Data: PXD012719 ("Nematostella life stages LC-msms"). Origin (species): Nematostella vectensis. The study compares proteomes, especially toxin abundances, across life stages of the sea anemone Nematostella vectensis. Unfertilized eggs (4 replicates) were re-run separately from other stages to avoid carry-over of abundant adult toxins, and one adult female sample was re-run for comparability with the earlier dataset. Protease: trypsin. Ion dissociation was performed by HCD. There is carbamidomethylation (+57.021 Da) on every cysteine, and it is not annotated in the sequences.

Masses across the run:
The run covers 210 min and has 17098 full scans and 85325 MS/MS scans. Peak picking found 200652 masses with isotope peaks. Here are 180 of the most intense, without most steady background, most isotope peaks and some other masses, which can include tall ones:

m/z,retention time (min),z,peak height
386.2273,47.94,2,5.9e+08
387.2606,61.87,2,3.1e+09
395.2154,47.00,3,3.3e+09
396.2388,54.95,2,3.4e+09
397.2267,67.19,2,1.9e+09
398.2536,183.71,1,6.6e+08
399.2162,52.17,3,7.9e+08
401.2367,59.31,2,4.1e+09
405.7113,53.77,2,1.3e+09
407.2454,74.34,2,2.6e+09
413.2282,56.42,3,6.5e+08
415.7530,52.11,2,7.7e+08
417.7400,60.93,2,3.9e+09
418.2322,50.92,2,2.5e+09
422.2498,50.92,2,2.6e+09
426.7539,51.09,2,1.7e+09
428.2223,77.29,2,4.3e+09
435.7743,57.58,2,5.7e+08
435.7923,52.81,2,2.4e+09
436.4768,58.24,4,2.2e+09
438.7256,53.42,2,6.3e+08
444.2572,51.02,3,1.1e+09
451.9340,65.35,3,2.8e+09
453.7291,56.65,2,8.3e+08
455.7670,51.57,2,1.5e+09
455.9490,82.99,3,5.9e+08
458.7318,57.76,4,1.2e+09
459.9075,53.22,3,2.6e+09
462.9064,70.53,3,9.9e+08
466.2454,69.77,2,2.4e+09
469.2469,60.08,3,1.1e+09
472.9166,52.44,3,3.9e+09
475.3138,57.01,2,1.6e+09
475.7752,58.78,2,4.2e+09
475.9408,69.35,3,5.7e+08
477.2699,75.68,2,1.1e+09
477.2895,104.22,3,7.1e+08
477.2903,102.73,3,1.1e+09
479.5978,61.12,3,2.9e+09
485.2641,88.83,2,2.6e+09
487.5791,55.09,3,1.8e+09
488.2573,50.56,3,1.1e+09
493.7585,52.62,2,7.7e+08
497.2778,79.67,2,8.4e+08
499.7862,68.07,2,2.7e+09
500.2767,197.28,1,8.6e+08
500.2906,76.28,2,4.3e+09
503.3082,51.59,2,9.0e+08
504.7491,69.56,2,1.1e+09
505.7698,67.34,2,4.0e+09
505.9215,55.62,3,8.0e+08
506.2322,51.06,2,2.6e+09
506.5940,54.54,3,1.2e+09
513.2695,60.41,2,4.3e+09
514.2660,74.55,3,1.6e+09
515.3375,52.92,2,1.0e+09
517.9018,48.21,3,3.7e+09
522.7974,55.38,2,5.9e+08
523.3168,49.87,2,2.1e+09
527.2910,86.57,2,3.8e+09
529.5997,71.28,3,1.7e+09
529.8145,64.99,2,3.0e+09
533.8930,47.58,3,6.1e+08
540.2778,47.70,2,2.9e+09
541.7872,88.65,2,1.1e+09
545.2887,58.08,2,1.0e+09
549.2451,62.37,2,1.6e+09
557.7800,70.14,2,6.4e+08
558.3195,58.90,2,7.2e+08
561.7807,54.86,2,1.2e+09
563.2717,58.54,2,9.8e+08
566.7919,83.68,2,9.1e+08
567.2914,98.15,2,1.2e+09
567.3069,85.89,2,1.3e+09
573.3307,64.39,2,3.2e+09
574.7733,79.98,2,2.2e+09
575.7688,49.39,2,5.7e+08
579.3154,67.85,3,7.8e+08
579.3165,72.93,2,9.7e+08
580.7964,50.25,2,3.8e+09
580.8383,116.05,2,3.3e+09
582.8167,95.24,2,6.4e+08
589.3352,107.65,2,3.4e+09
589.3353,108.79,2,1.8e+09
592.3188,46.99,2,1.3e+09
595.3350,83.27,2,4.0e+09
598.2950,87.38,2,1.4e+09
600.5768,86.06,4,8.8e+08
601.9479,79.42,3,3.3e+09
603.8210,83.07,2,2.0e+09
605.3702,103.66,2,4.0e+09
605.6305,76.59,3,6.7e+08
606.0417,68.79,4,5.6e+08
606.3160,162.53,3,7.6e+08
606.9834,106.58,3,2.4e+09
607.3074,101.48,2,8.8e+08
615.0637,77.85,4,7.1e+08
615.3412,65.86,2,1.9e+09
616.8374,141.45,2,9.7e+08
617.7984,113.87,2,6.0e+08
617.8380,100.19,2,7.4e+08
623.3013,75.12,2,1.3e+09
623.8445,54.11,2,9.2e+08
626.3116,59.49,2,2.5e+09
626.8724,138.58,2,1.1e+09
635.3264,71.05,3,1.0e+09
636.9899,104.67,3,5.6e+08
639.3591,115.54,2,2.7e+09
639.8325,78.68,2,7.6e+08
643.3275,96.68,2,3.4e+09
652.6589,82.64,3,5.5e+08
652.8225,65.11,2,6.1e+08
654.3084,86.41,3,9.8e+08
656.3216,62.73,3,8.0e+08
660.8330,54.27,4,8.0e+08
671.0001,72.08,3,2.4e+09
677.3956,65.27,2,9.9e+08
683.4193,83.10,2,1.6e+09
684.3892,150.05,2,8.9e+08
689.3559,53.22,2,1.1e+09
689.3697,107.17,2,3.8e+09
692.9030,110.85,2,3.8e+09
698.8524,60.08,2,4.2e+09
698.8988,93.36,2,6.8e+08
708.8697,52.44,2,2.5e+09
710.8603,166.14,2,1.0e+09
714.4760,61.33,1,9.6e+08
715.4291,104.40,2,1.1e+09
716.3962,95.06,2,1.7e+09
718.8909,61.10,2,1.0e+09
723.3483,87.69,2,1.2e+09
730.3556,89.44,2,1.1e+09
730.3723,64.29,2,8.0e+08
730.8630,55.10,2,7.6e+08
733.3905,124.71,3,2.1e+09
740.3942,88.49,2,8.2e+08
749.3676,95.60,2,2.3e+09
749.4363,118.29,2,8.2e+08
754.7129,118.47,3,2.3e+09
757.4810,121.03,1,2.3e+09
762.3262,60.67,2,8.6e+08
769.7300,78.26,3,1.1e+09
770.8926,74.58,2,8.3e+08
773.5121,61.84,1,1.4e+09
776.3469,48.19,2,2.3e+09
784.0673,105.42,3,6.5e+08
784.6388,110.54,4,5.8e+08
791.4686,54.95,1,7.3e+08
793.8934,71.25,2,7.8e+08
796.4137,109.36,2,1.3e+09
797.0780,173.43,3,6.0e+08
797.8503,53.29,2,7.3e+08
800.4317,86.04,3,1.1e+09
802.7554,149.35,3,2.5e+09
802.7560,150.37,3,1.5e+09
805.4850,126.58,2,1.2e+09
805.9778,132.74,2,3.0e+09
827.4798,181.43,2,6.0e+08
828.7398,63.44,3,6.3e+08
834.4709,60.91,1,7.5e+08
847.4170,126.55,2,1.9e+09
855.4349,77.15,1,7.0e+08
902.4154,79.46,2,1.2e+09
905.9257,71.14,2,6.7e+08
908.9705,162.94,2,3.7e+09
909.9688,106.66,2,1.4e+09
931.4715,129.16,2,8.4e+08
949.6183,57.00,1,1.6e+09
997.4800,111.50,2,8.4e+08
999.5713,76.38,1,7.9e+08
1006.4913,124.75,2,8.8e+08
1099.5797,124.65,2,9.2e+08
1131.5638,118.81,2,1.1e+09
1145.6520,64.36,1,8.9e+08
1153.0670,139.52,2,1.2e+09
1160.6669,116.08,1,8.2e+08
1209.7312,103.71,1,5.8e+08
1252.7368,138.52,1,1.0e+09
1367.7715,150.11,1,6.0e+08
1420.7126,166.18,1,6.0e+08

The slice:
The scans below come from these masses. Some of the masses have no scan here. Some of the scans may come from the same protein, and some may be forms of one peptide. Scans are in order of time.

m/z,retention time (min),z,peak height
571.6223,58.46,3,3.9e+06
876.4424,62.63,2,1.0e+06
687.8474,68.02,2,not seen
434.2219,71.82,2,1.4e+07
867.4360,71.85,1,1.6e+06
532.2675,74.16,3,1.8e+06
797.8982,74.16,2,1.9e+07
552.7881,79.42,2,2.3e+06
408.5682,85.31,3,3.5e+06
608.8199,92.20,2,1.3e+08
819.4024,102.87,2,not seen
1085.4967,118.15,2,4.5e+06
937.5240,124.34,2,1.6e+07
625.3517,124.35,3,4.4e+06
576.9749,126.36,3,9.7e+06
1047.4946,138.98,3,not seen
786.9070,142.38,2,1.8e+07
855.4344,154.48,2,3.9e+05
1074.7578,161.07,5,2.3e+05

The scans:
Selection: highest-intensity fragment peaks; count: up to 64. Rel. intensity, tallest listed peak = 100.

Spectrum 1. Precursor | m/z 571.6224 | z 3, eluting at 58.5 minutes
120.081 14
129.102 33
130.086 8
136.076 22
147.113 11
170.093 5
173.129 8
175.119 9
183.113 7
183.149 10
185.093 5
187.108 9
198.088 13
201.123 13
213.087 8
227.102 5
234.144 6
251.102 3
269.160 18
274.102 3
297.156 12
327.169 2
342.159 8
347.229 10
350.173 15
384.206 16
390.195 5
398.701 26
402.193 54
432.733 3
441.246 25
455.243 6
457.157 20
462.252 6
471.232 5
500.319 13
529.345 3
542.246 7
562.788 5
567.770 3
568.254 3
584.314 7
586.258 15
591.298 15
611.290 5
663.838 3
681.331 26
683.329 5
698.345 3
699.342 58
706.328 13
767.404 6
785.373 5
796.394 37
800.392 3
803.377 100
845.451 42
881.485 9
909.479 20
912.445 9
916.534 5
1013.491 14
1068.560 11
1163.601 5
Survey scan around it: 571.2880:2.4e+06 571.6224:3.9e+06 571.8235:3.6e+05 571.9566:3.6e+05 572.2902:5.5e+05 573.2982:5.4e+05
Peak labels:
129.102 → y1-H2O
130.086 → y1-NH3
136.076 → Y immonium
147.113 → y1
173.129 → a2
183.113 → b2-H2O
201.123 → b2
500.319 → y4
663.838 → y12^2
800.392 → y15^2
1163.601 → y11
Suggested sequence: LSDAYSTGSSLMPQKK (0.90)
Probable second peptide in the scan: IQRGEDPLPDEDLSK (3+, m/z 571.29): y2 234.144, y3 347.229, y4 462.252, b5 584.314, y5 591.298, b6 699.342, y6 706.328, b7 796.394, y7 803.377, b8 909.479

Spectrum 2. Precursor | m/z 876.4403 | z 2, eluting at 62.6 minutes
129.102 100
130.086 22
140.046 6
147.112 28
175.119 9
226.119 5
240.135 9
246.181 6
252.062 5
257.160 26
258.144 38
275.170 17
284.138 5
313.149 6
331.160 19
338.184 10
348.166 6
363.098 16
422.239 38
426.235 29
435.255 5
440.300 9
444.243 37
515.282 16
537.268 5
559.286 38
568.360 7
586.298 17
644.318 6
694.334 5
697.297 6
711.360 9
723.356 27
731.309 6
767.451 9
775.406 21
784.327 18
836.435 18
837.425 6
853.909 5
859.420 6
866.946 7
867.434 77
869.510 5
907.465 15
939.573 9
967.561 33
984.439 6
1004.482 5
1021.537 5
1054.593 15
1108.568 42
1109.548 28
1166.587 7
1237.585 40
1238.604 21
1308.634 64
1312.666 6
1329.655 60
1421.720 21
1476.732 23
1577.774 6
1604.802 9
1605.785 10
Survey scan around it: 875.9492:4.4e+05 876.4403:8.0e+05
Peak labels:
129.102 → y1-H2O
130.086 → y1-NH3
147.112 → y1
257.160 → y2-H2O
258.144 → y2-NH3
275.170 → y2
363.098 → int SCD
422.239 → y3
426.235 → b8-NH3^2
440.300 → b4
537.268 → y4
568.360 → b5
697.297 → y5
767.451 → b7
784.327 → y6
866.946 → precursor-H2O^2
867.434 → precursor-NH3^2
939.573 → a9
967.561 → b9
984.439 → y8
1054.593 → b10
1329.655 → b12
1476.732 → b13
1577.774 → y14-NH3
1604.802 → b14
Suggested sequence: RLGIQAQTVSCDFQK at M+1 (0.90)

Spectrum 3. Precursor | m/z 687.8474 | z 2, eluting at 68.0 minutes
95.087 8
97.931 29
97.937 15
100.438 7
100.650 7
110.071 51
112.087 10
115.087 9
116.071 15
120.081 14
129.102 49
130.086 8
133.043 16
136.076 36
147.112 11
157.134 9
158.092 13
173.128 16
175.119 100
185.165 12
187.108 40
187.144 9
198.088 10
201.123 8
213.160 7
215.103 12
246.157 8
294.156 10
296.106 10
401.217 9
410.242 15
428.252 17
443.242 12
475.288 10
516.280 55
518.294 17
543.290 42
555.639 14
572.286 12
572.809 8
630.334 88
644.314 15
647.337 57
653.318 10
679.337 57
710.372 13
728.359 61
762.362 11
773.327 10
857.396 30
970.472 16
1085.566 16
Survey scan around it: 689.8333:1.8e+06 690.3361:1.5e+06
Peak labels:
112.087 → R-NH3 immonium
158.092 → y1-NH3
175.119 → y1
187.108 → a2
215.103 → b2
516.280 → y8^2
518.294 → y4
572.286 → y9-NH3^2
630.334 → y10^2
647.337 → y5
679.337 → precursor-NH3^2
728.359 → b6
762.362 → y6
857.396 → b7
Suggested sequence: DVERLDELTER (0.99)

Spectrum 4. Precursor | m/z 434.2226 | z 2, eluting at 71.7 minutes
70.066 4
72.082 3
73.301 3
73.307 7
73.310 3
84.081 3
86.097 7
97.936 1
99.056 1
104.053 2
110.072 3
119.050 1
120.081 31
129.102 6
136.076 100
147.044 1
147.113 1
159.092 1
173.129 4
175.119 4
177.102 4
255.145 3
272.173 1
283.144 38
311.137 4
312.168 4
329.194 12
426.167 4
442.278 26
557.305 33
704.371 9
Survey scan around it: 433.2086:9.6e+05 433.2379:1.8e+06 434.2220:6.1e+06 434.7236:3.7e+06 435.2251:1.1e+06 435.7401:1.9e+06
Peak labels:
70.066 → P immonium
86.097 → L/I immonium
120.081 → F immonium
136.076 → Y immonium
175.119 → y1
255.145 → y2-NH3
272.173 → y2
283.144 → a2
311.137 → b2
312.168 → y3-NH3
329.194 → y3
426.167 → b3
442.278 → y4
557.305 → y5
704.371 → y6
Suggested sequence: YFDLGPR (0.99)

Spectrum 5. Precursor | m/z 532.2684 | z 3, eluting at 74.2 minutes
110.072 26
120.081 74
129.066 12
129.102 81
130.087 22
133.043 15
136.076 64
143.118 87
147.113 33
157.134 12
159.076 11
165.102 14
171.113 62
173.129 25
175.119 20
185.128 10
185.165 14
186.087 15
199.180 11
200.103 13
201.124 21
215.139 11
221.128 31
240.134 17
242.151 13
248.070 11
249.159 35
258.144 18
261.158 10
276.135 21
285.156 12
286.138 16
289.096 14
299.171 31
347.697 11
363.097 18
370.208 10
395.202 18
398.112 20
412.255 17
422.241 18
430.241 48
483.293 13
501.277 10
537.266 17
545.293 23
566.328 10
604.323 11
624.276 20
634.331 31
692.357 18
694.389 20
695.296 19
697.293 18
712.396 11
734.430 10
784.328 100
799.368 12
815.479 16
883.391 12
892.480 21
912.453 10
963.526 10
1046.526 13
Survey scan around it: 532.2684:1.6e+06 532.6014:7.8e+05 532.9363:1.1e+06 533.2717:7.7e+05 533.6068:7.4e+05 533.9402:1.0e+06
Peak labels:
120.081 → F immonium
129.102 → y1-H2O
130.087 → y1-NH3
133.043 → C(cam) immonium
143.118 → a2
147.113 → y1
171.113 → b2
258.144 → y2-NH3
299.171 → int GIQ
363.097 → int SCD
370.208 → int GIQA
412.255 → b4
422.241 → y3
483.293 → b5
537.266 → y4
694.389 → b7-H2O
697.293 → y5
712.396 → b7
784.328 → y6
883.391 → y7
Suggested sequence: LGIQAQTVSCDFQK (0.99)

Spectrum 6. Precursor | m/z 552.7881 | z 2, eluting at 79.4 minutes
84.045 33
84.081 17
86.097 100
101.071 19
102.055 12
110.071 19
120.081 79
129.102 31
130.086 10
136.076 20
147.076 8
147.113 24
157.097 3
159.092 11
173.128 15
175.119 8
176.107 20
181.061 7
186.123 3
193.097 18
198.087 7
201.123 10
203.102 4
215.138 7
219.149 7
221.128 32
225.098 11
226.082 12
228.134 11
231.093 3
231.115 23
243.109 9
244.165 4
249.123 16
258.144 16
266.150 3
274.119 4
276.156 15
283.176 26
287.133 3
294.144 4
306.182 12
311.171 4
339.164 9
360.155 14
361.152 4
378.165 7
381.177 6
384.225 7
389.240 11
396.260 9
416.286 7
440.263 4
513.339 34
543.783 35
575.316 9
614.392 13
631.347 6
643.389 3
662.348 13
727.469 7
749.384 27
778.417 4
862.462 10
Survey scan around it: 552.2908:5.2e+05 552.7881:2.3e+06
Peak labels:
84.045 → E-H2O immonium
84.081 → K-NH3 immonium
86.097 → L/I immonium
101.071 → a1
102.055 → E immonium
129.102 → y1-H2O
130.086 → y1-NH3
147.113 → y1
159.092 → W immonium
225.098 → b2-H2O
226.082 → b2-NH3
243.109 → b2
258.144 → y2-H2O
276.156 → y2
339.164 → b3-NH3
361.152 → int SSW
389.240 → y3
543.783 → precursor-H2O^2
575.316 → y4
662.348 → y5
749.384 → y6
862.462 → y7
Suggested sequence: QNLSSWLEK (0.99)

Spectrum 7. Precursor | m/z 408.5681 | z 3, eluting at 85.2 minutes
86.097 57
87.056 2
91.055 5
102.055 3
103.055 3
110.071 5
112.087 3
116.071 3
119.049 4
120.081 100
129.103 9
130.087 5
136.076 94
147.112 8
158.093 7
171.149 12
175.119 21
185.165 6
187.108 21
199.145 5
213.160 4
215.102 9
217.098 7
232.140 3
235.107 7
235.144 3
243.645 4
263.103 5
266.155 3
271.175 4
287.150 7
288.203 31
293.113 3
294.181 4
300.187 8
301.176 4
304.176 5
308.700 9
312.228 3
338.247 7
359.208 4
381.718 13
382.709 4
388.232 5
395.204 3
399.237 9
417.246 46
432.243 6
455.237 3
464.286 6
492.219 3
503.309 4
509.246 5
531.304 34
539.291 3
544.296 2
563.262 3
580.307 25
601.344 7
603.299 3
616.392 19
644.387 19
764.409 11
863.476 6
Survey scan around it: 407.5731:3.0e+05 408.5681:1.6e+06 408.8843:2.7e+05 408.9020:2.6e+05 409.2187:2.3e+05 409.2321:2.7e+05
Peak labels:
86.097 → L/I immonium
87.056 → N immonium
102.055 → E immonium
112.087 → R-NH3 immonium
120.081 → F immonium
136.076 → Y immonium
158.093 → y1-NH3
175.119 → y1
266.155 → b4^2
271.175 → y2-NH3
287.150 → b2-NH3
288.203 → y2
293.113 → int YE
304.176 → b2
399.237 → y3-H2O
417.246 → y3
503.309 → a4
531.304 → b4
580.307 → y4
616.392 → a5
644.387 → b5
Suggested sequence: FRLNLYELR (0.98)

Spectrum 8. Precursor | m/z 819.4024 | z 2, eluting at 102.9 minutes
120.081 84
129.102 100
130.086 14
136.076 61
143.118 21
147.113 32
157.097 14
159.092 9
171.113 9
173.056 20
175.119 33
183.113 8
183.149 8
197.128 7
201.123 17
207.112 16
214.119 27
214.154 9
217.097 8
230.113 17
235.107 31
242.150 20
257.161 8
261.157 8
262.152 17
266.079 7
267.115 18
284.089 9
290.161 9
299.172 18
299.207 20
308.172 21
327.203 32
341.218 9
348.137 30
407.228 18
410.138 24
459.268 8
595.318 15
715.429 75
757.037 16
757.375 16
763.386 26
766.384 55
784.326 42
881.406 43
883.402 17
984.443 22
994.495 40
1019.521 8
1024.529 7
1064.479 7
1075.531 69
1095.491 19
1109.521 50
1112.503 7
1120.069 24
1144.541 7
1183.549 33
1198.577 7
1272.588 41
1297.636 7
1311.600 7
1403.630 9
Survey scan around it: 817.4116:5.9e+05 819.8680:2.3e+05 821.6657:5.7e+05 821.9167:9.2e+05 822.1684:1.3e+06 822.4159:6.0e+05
Relative to scan 5, this peptide measures about 43.01 Da heavier. Recurring here: scan 5's y1, y6 and y7. Shifted by that mass: that scan's b2 to 214.119.
Peak labels:
120.081 → F immonium
129.102 → a1
130.086 → y1-NH3
147.113 → y1
157.097 → b1
214.119 → b2
257.161 → y2-H2O
299.172 → int GIQ
299.207 → a3
327.203 → b3
784.326 → y6
883.402 → y7
984.443 → y8
1112.503 → y9
1183.549 → y10
1311.600 → y11
Suggested sequence: [+43.0058]-LGIQAQTVSCDFQK (0.85)

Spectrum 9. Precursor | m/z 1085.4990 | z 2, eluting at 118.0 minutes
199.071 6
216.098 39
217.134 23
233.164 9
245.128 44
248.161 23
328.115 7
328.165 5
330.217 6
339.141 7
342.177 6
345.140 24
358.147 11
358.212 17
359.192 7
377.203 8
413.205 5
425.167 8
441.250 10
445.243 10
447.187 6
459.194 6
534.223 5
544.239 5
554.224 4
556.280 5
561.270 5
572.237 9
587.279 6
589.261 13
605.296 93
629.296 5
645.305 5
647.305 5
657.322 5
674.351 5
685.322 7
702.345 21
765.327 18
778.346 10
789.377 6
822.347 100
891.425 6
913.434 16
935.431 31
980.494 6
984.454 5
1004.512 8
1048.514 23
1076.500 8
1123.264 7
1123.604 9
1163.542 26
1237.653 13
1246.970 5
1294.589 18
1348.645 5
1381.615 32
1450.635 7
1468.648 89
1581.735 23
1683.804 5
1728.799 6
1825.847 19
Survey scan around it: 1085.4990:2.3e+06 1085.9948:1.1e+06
Peak labels:
199.071 → b2-NH3
216.098 → b2
217.134 → int PF-CO
245.128 → int PF
248.161 → y2
328.115 → b3-NH3
345.140 → b3
358.212 → int PFI
359.192 → y3-H2O
377.203 → y3
425.167 → b4-NH3
445.243 → int PFIS
447.187 → int SMDL
459.194 → int PMET
561.270 → a5
572.237 → b5-NH3
587.279 → y5-H2O
589.261 → b5
605.296 → y5
674.351 → a6
685.322 → b6-NH3
702.345 → b6
765.327 → y6
789.377 → b7
822.347 → y7
913.434 → y16^2
935.431 → y8
1048.514 → y9
1076.500 → precursor-H2O^2
1163.542 → y10
1294.589 → y11
1348.645 → b12
1381.615 → y12
1450.635 → y13-H2O
1468.648 → y13
1581.735 → y14
1728.799 → y15
1825.847 → y16
Suggested sequence: TNEPFISSMDLIGCPMETK (0.99)

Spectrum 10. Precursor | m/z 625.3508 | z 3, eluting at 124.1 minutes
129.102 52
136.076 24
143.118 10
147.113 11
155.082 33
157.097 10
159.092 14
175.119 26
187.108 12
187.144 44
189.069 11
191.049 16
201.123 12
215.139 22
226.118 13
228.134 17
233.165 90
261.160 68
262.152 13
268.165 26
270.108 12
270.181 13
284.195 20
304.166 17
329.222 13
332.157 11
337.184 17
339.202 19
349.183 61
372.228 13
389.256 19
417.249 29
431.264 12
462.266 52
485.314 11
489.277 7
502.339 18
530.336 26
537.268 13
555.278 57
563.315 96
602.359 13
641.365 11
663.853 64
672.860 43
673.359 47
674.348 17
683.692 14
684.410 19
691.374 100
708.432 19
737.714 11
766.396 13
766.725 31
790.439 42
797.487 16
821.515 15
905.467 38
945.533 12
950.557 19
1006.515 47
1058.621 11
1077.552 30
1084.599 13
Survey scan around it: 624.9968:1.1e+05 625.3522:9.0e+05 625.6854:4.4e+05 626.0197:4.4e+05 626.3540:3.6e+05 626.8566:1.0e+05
Peak labels:
129.102 → int VG-CO
155.082 → int PG
157.097 → int VG
175.119 → y1
187.144 → int TI-CO
201.123 → int IS
215.139 → int TI
228.134 → int VQ
233.165 → a2
261.160 → b2
262.152 → y2
268.165 → int GLP
270.181 → int VGL
304.166 → int FVG
332.157 → y3-NH3
337.184 → y6-H2O^2
339.202 → int PGLA
349.183 → y3
389.256 → a4
417.249 → b4
462.266 → y4
502.339 → a5
530.336 → b5
555.278 → int PGLATD
563.315 → y5
663.853 → y13-H2O^2
672.860 → y13^2
673.359 → y6-H2O
674.348 → y6-NH3
684.410 → b7
691.374 → y6
790.439 → y7
797.487 → b8
905.467 → y8
1006.515 → y9
1077.552 → y10
1084.599 → b11
Suggested sequence: LFVGLPGLATDVQTISSR (0.99)

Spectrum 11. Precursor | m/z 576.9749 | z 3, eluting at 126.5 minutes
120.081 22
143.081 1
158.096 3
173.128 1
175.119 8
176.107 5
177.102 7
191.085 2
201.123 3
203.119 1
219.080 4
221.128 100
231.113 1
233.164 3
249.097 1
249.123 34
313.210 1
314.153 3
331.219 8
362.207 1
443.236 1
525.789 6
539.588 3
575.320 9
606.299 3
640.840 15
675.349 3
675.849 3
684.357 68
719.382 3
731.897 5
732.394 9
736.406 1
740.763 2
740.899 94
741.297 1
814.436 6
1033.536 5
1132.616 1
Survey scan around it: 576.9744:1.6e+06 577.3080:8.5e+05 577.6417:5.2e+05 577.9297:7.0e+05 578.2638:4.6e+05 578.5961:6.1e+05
Peak labels:
120.081 → F immonium
173.128 → int LS-CO
175.119 → y1
191.085 → int SM-CO
201.123 → int LS
219.080 → int SM
221.128 → a2
231.113 → b2-H2O
249.123 → b2
313.210 → y2-H2O
331.219 → y2
362.207 → b3
443.236 → y3-NH3
525.789 → y8^2
575.320 → y9^2
606.299 → y4-NH3
640.840 → y10^2
675.349 → y11-H2O^2
675.849 → y11-NH3^2
684.357 → y11^2
719.382 → y5-NH3
731.897 → y12-H2O^2
736.406 → y5
740.899 → y12^2
814.436 → y13^2
1033.536 → y8-NH3
1132.616 → y9-NH3
Suggested sequence: TFLSMVSNLLYERR (0.99)

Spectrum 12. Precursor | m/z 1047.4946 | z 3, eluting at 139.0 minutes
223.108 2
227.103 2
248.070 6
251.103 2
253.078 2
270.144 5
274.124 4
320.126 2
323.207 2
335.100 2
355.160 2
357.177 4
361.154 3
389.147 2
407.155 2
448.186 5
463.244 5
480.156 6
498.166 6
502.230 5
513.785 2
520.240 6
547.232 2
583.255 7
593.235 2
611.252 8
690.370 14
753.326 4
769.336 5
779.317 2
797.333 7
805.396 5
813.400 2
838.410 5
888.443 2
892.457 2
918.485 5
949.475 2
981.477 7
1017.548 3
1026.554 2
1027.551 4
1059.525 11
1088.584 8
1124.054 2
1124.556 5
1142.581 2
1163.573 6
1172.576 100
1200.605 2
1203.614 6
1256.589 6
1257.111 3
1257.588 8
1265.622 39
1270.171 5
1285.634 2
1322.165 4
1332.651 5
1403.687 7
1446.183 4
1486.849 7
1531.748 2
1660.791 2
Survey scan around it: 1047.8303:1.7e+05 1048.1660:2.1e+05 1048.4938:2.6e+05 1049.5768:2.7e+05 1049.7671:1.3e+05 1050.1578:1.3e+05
Peak labels:
223.108 → a2
227.103 → int PE
248.070 → int SC
251.103 → b2
320.126 → b3-H2O
335.100 → int SSC
357.177 → int LDQ
361.154 → int SCI
448.186 → int SSCI
463.244 → y3
480.156 → b4-H2O
498.166 → b4
547.232 → int SCIW
583.255 → a5
593.235 → b5-H2O
611.252 → b5
690.370 → y5
769.336 → a6
779.317 → b6-H2O
797.333 → b6
805.396 → y6
918.485 → y7
981.477 → y17^2
1017.548 → y8
1059.525 → y19^2
1088.584 → y9
1124.054 → y20^2
1124.556 → y20^2 M+1
1163.573 → y21-H2O^2
1172.576 → y21^2
1203.614 → y10
1256.589 → y22-H2O^2
1257.111 → y22-NH3^2
1265.622 → y22^2
1322.165 → y23^2
1332.651 → y11
1403.687 → y12
1531.748 → y13
1660.791 → y14
Suggested sequence: YSSCIWPEGVSTLEQAEDAVLDQVCKR (0.99)

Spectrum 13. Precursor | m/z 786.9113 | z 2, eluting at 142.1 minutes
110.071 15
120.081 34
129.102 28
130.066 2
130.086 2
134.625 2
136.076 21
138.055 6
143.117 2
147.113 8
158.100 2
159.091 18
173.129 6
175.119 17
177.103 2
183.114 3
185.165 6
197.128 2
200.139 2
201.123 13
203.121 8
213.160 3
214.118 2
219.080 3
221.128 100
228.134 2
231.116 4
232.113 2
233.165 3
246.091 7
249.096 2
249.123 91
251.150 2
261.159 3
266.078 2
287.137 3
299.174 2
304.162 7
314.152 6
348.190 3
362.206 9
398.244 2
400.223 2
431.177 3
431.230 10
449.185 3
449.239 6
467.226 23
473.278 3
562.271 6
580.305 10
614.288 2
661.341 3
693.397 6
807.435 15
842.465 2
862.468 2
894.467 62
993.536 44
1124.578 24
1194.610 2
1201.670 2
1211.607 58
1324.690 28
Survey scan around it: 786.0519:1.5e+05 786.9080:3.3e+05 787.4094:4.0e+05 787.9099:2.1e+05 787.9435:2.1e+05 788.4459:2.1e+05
Against scan 11, the neutral mass is about 156.09 Da lighter. Shared peaks include scan 11's b2, b3 and y1. Moved by the same mass: scan 11's y5 to 580.305 (y4 here).
Peak labels:
120.081 → F immonium
136.076 → Y immonium
173.129 → int LS-CO
175.119 → y1
183.114 → int LS-H2O
200.139 → int NL-CO
201.123 → int LS
219.080 → int SM
221.128 → a2
228.134 → int NL
231.116 → b2-H2O
233.165 → int FL-CO
249.123 → b2
261.159 → int FL
287.137 → y2-NH3
304.162 → y2
348.190 → int FLS
362.206 → b3
431.230 → b4-H2O
449.239 → b4
467.226 → y3
562.271 → b5-H2O
580.305 → y4
661.341 → b6-H2O
693.397 → y5
807.435 → y6
894.467 → y7
993.536 → y8
1124.578 → y9
1211.607 → y10
1324.690 → y11
Suggested sequence: TFLSMVSNLLYER (0.99)

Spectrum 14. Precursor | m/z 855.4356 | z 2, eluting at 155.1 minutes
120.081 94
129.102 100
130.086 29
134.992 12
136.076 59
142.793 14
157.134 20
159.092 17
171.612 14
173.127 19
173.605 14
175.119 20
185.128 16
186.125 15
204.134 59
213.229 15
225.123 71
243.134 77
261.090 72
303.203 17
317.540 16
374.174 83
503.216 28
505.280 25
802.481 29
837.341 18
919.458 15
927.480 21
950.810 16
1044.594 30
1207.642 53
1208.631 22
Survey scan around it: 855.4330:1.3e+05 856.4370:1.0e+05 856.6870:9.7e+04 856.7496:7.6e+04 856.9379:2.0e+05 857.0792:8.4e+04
Peak labels:
129.102 → y1-H2O
130.086 → y1-NH3
136.076 → Y immonium
157.134 → int AI-CO
185.128 → int AI
186.125 → y2-H2O
204.134 → y2
225.123 → b2-H2O
243.134 → b2
261.090 → int ME
303.203 → y3
374.174 → b3
503.216 → b4
505.280 → y5
802.481 → y8
837.341 → b7
1044.594 → y11
1207.642 → y12
Suggested sequence: [+42.0106]-SIMEYNGAAIIAMVGK (0.99)

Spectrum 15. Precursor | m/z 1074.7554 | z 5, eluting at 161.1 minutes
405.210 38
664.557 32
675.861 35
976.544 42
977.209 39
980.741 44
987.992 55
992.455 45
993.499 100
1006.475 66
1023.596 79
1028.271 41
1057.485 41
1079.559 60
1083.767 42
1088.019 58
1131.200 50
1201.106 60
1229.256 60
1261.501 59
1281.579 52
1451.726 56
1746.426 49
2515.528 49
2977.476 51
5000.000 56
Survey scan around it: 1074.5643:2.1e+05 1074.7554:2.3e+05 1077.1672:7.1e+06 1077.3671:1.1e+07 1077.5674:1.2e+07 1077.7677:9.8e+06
Peak labels: nothing assigned
Suggested sequence: no reliable match

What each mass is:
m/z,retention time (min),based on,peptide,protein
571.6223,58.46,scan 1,LSDAYSTGSSLMPQKK,Argininosuccinate lyase (A7SM51)
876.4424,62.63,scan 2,RLGIQAQTVSCDFQK at M+1,Proteasome subunit beta (A7S085)
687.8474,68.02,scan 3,DVERLDELTER,Argininosuccinate lyase (A7SM51)
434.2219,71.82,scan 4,YFDLGPR,Protein DD3-3 (A7S197)
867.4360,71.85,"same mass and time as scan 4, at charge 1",YFDLGPR,Protein DD3-3 (A7S197)
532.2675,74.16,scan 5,LGIQAQTVSCDFQK,Proteasome subunit beta (A7S085)
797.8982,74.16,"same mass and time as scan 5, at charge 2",LGIQAQTVSCDFQK,Proteasome subunit beta (A7S085)
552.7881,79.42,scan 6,QNLSSWLEK,(S)-coclaurine-N-methyltransferase (A7RFL5)
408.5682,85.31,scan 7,FRLNLYELR,Proteasome subunit beta (A7S085)
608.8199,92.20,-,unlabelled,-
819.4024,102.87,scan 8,[+43.0058]-LGIQAQTVSCDFQK,Proteasome subunit beta (A7S085)
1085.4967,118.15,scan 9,TNEPFISSMDLIGCPMETK,Proteasome subunit beta (A7S085)
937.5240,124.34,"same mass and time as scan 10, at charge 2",LFVGLPGLATDVQTISSR,Proteasome subunit beta (A7S085)
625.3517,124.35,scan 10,LFVGLPGLATDVQTISSR,Proteasome subunit beta (A7S085)
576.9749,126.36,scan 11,TFLSMVSNLLYERR,Proteasome subunit beta (A7S085)
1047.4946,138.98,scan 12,YSSCIWPEGVSTLEQAEDAVLDQVCKR,(S)-coclaurine-N-methyltransferase (A7RFL5)
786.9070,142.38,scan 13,TFLSMVSNLLYER,Proteasome subunit beta (A7S085)
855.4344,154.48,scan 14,[+42.0106]-SIMEYNGAAIIAMVGK,Proteasome subunit beta (A7S085)
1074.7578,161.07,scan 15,unlabelled,-

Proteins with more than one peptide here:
- Scans 1 and 3: 2 peptides of Argininosuccinate lyase (NEMVEDRAFT_v1g172052, A7SM51). These scans cover residues 166-176 and 256-271 of its 447 residues.
- Scans 2, 5, 7, 8, 9, 10, 11, 13 and 14: 8 peptides of Proteasome subunit beta (NEMVEDRAFT_v1g99390, A7S085). These scans cover residues 2-17, 27-41, 49-66, 69-77, 86-99 and 116-134 of its 205 residues.
- Scans 6 and 12: 2 peptides of (S)-coclaurine-N-methyltransferase (NEMVEDRAFT_v1g237881, A7RFL5). These scans cover residues 21-29 and 84-110 of its 349 residues.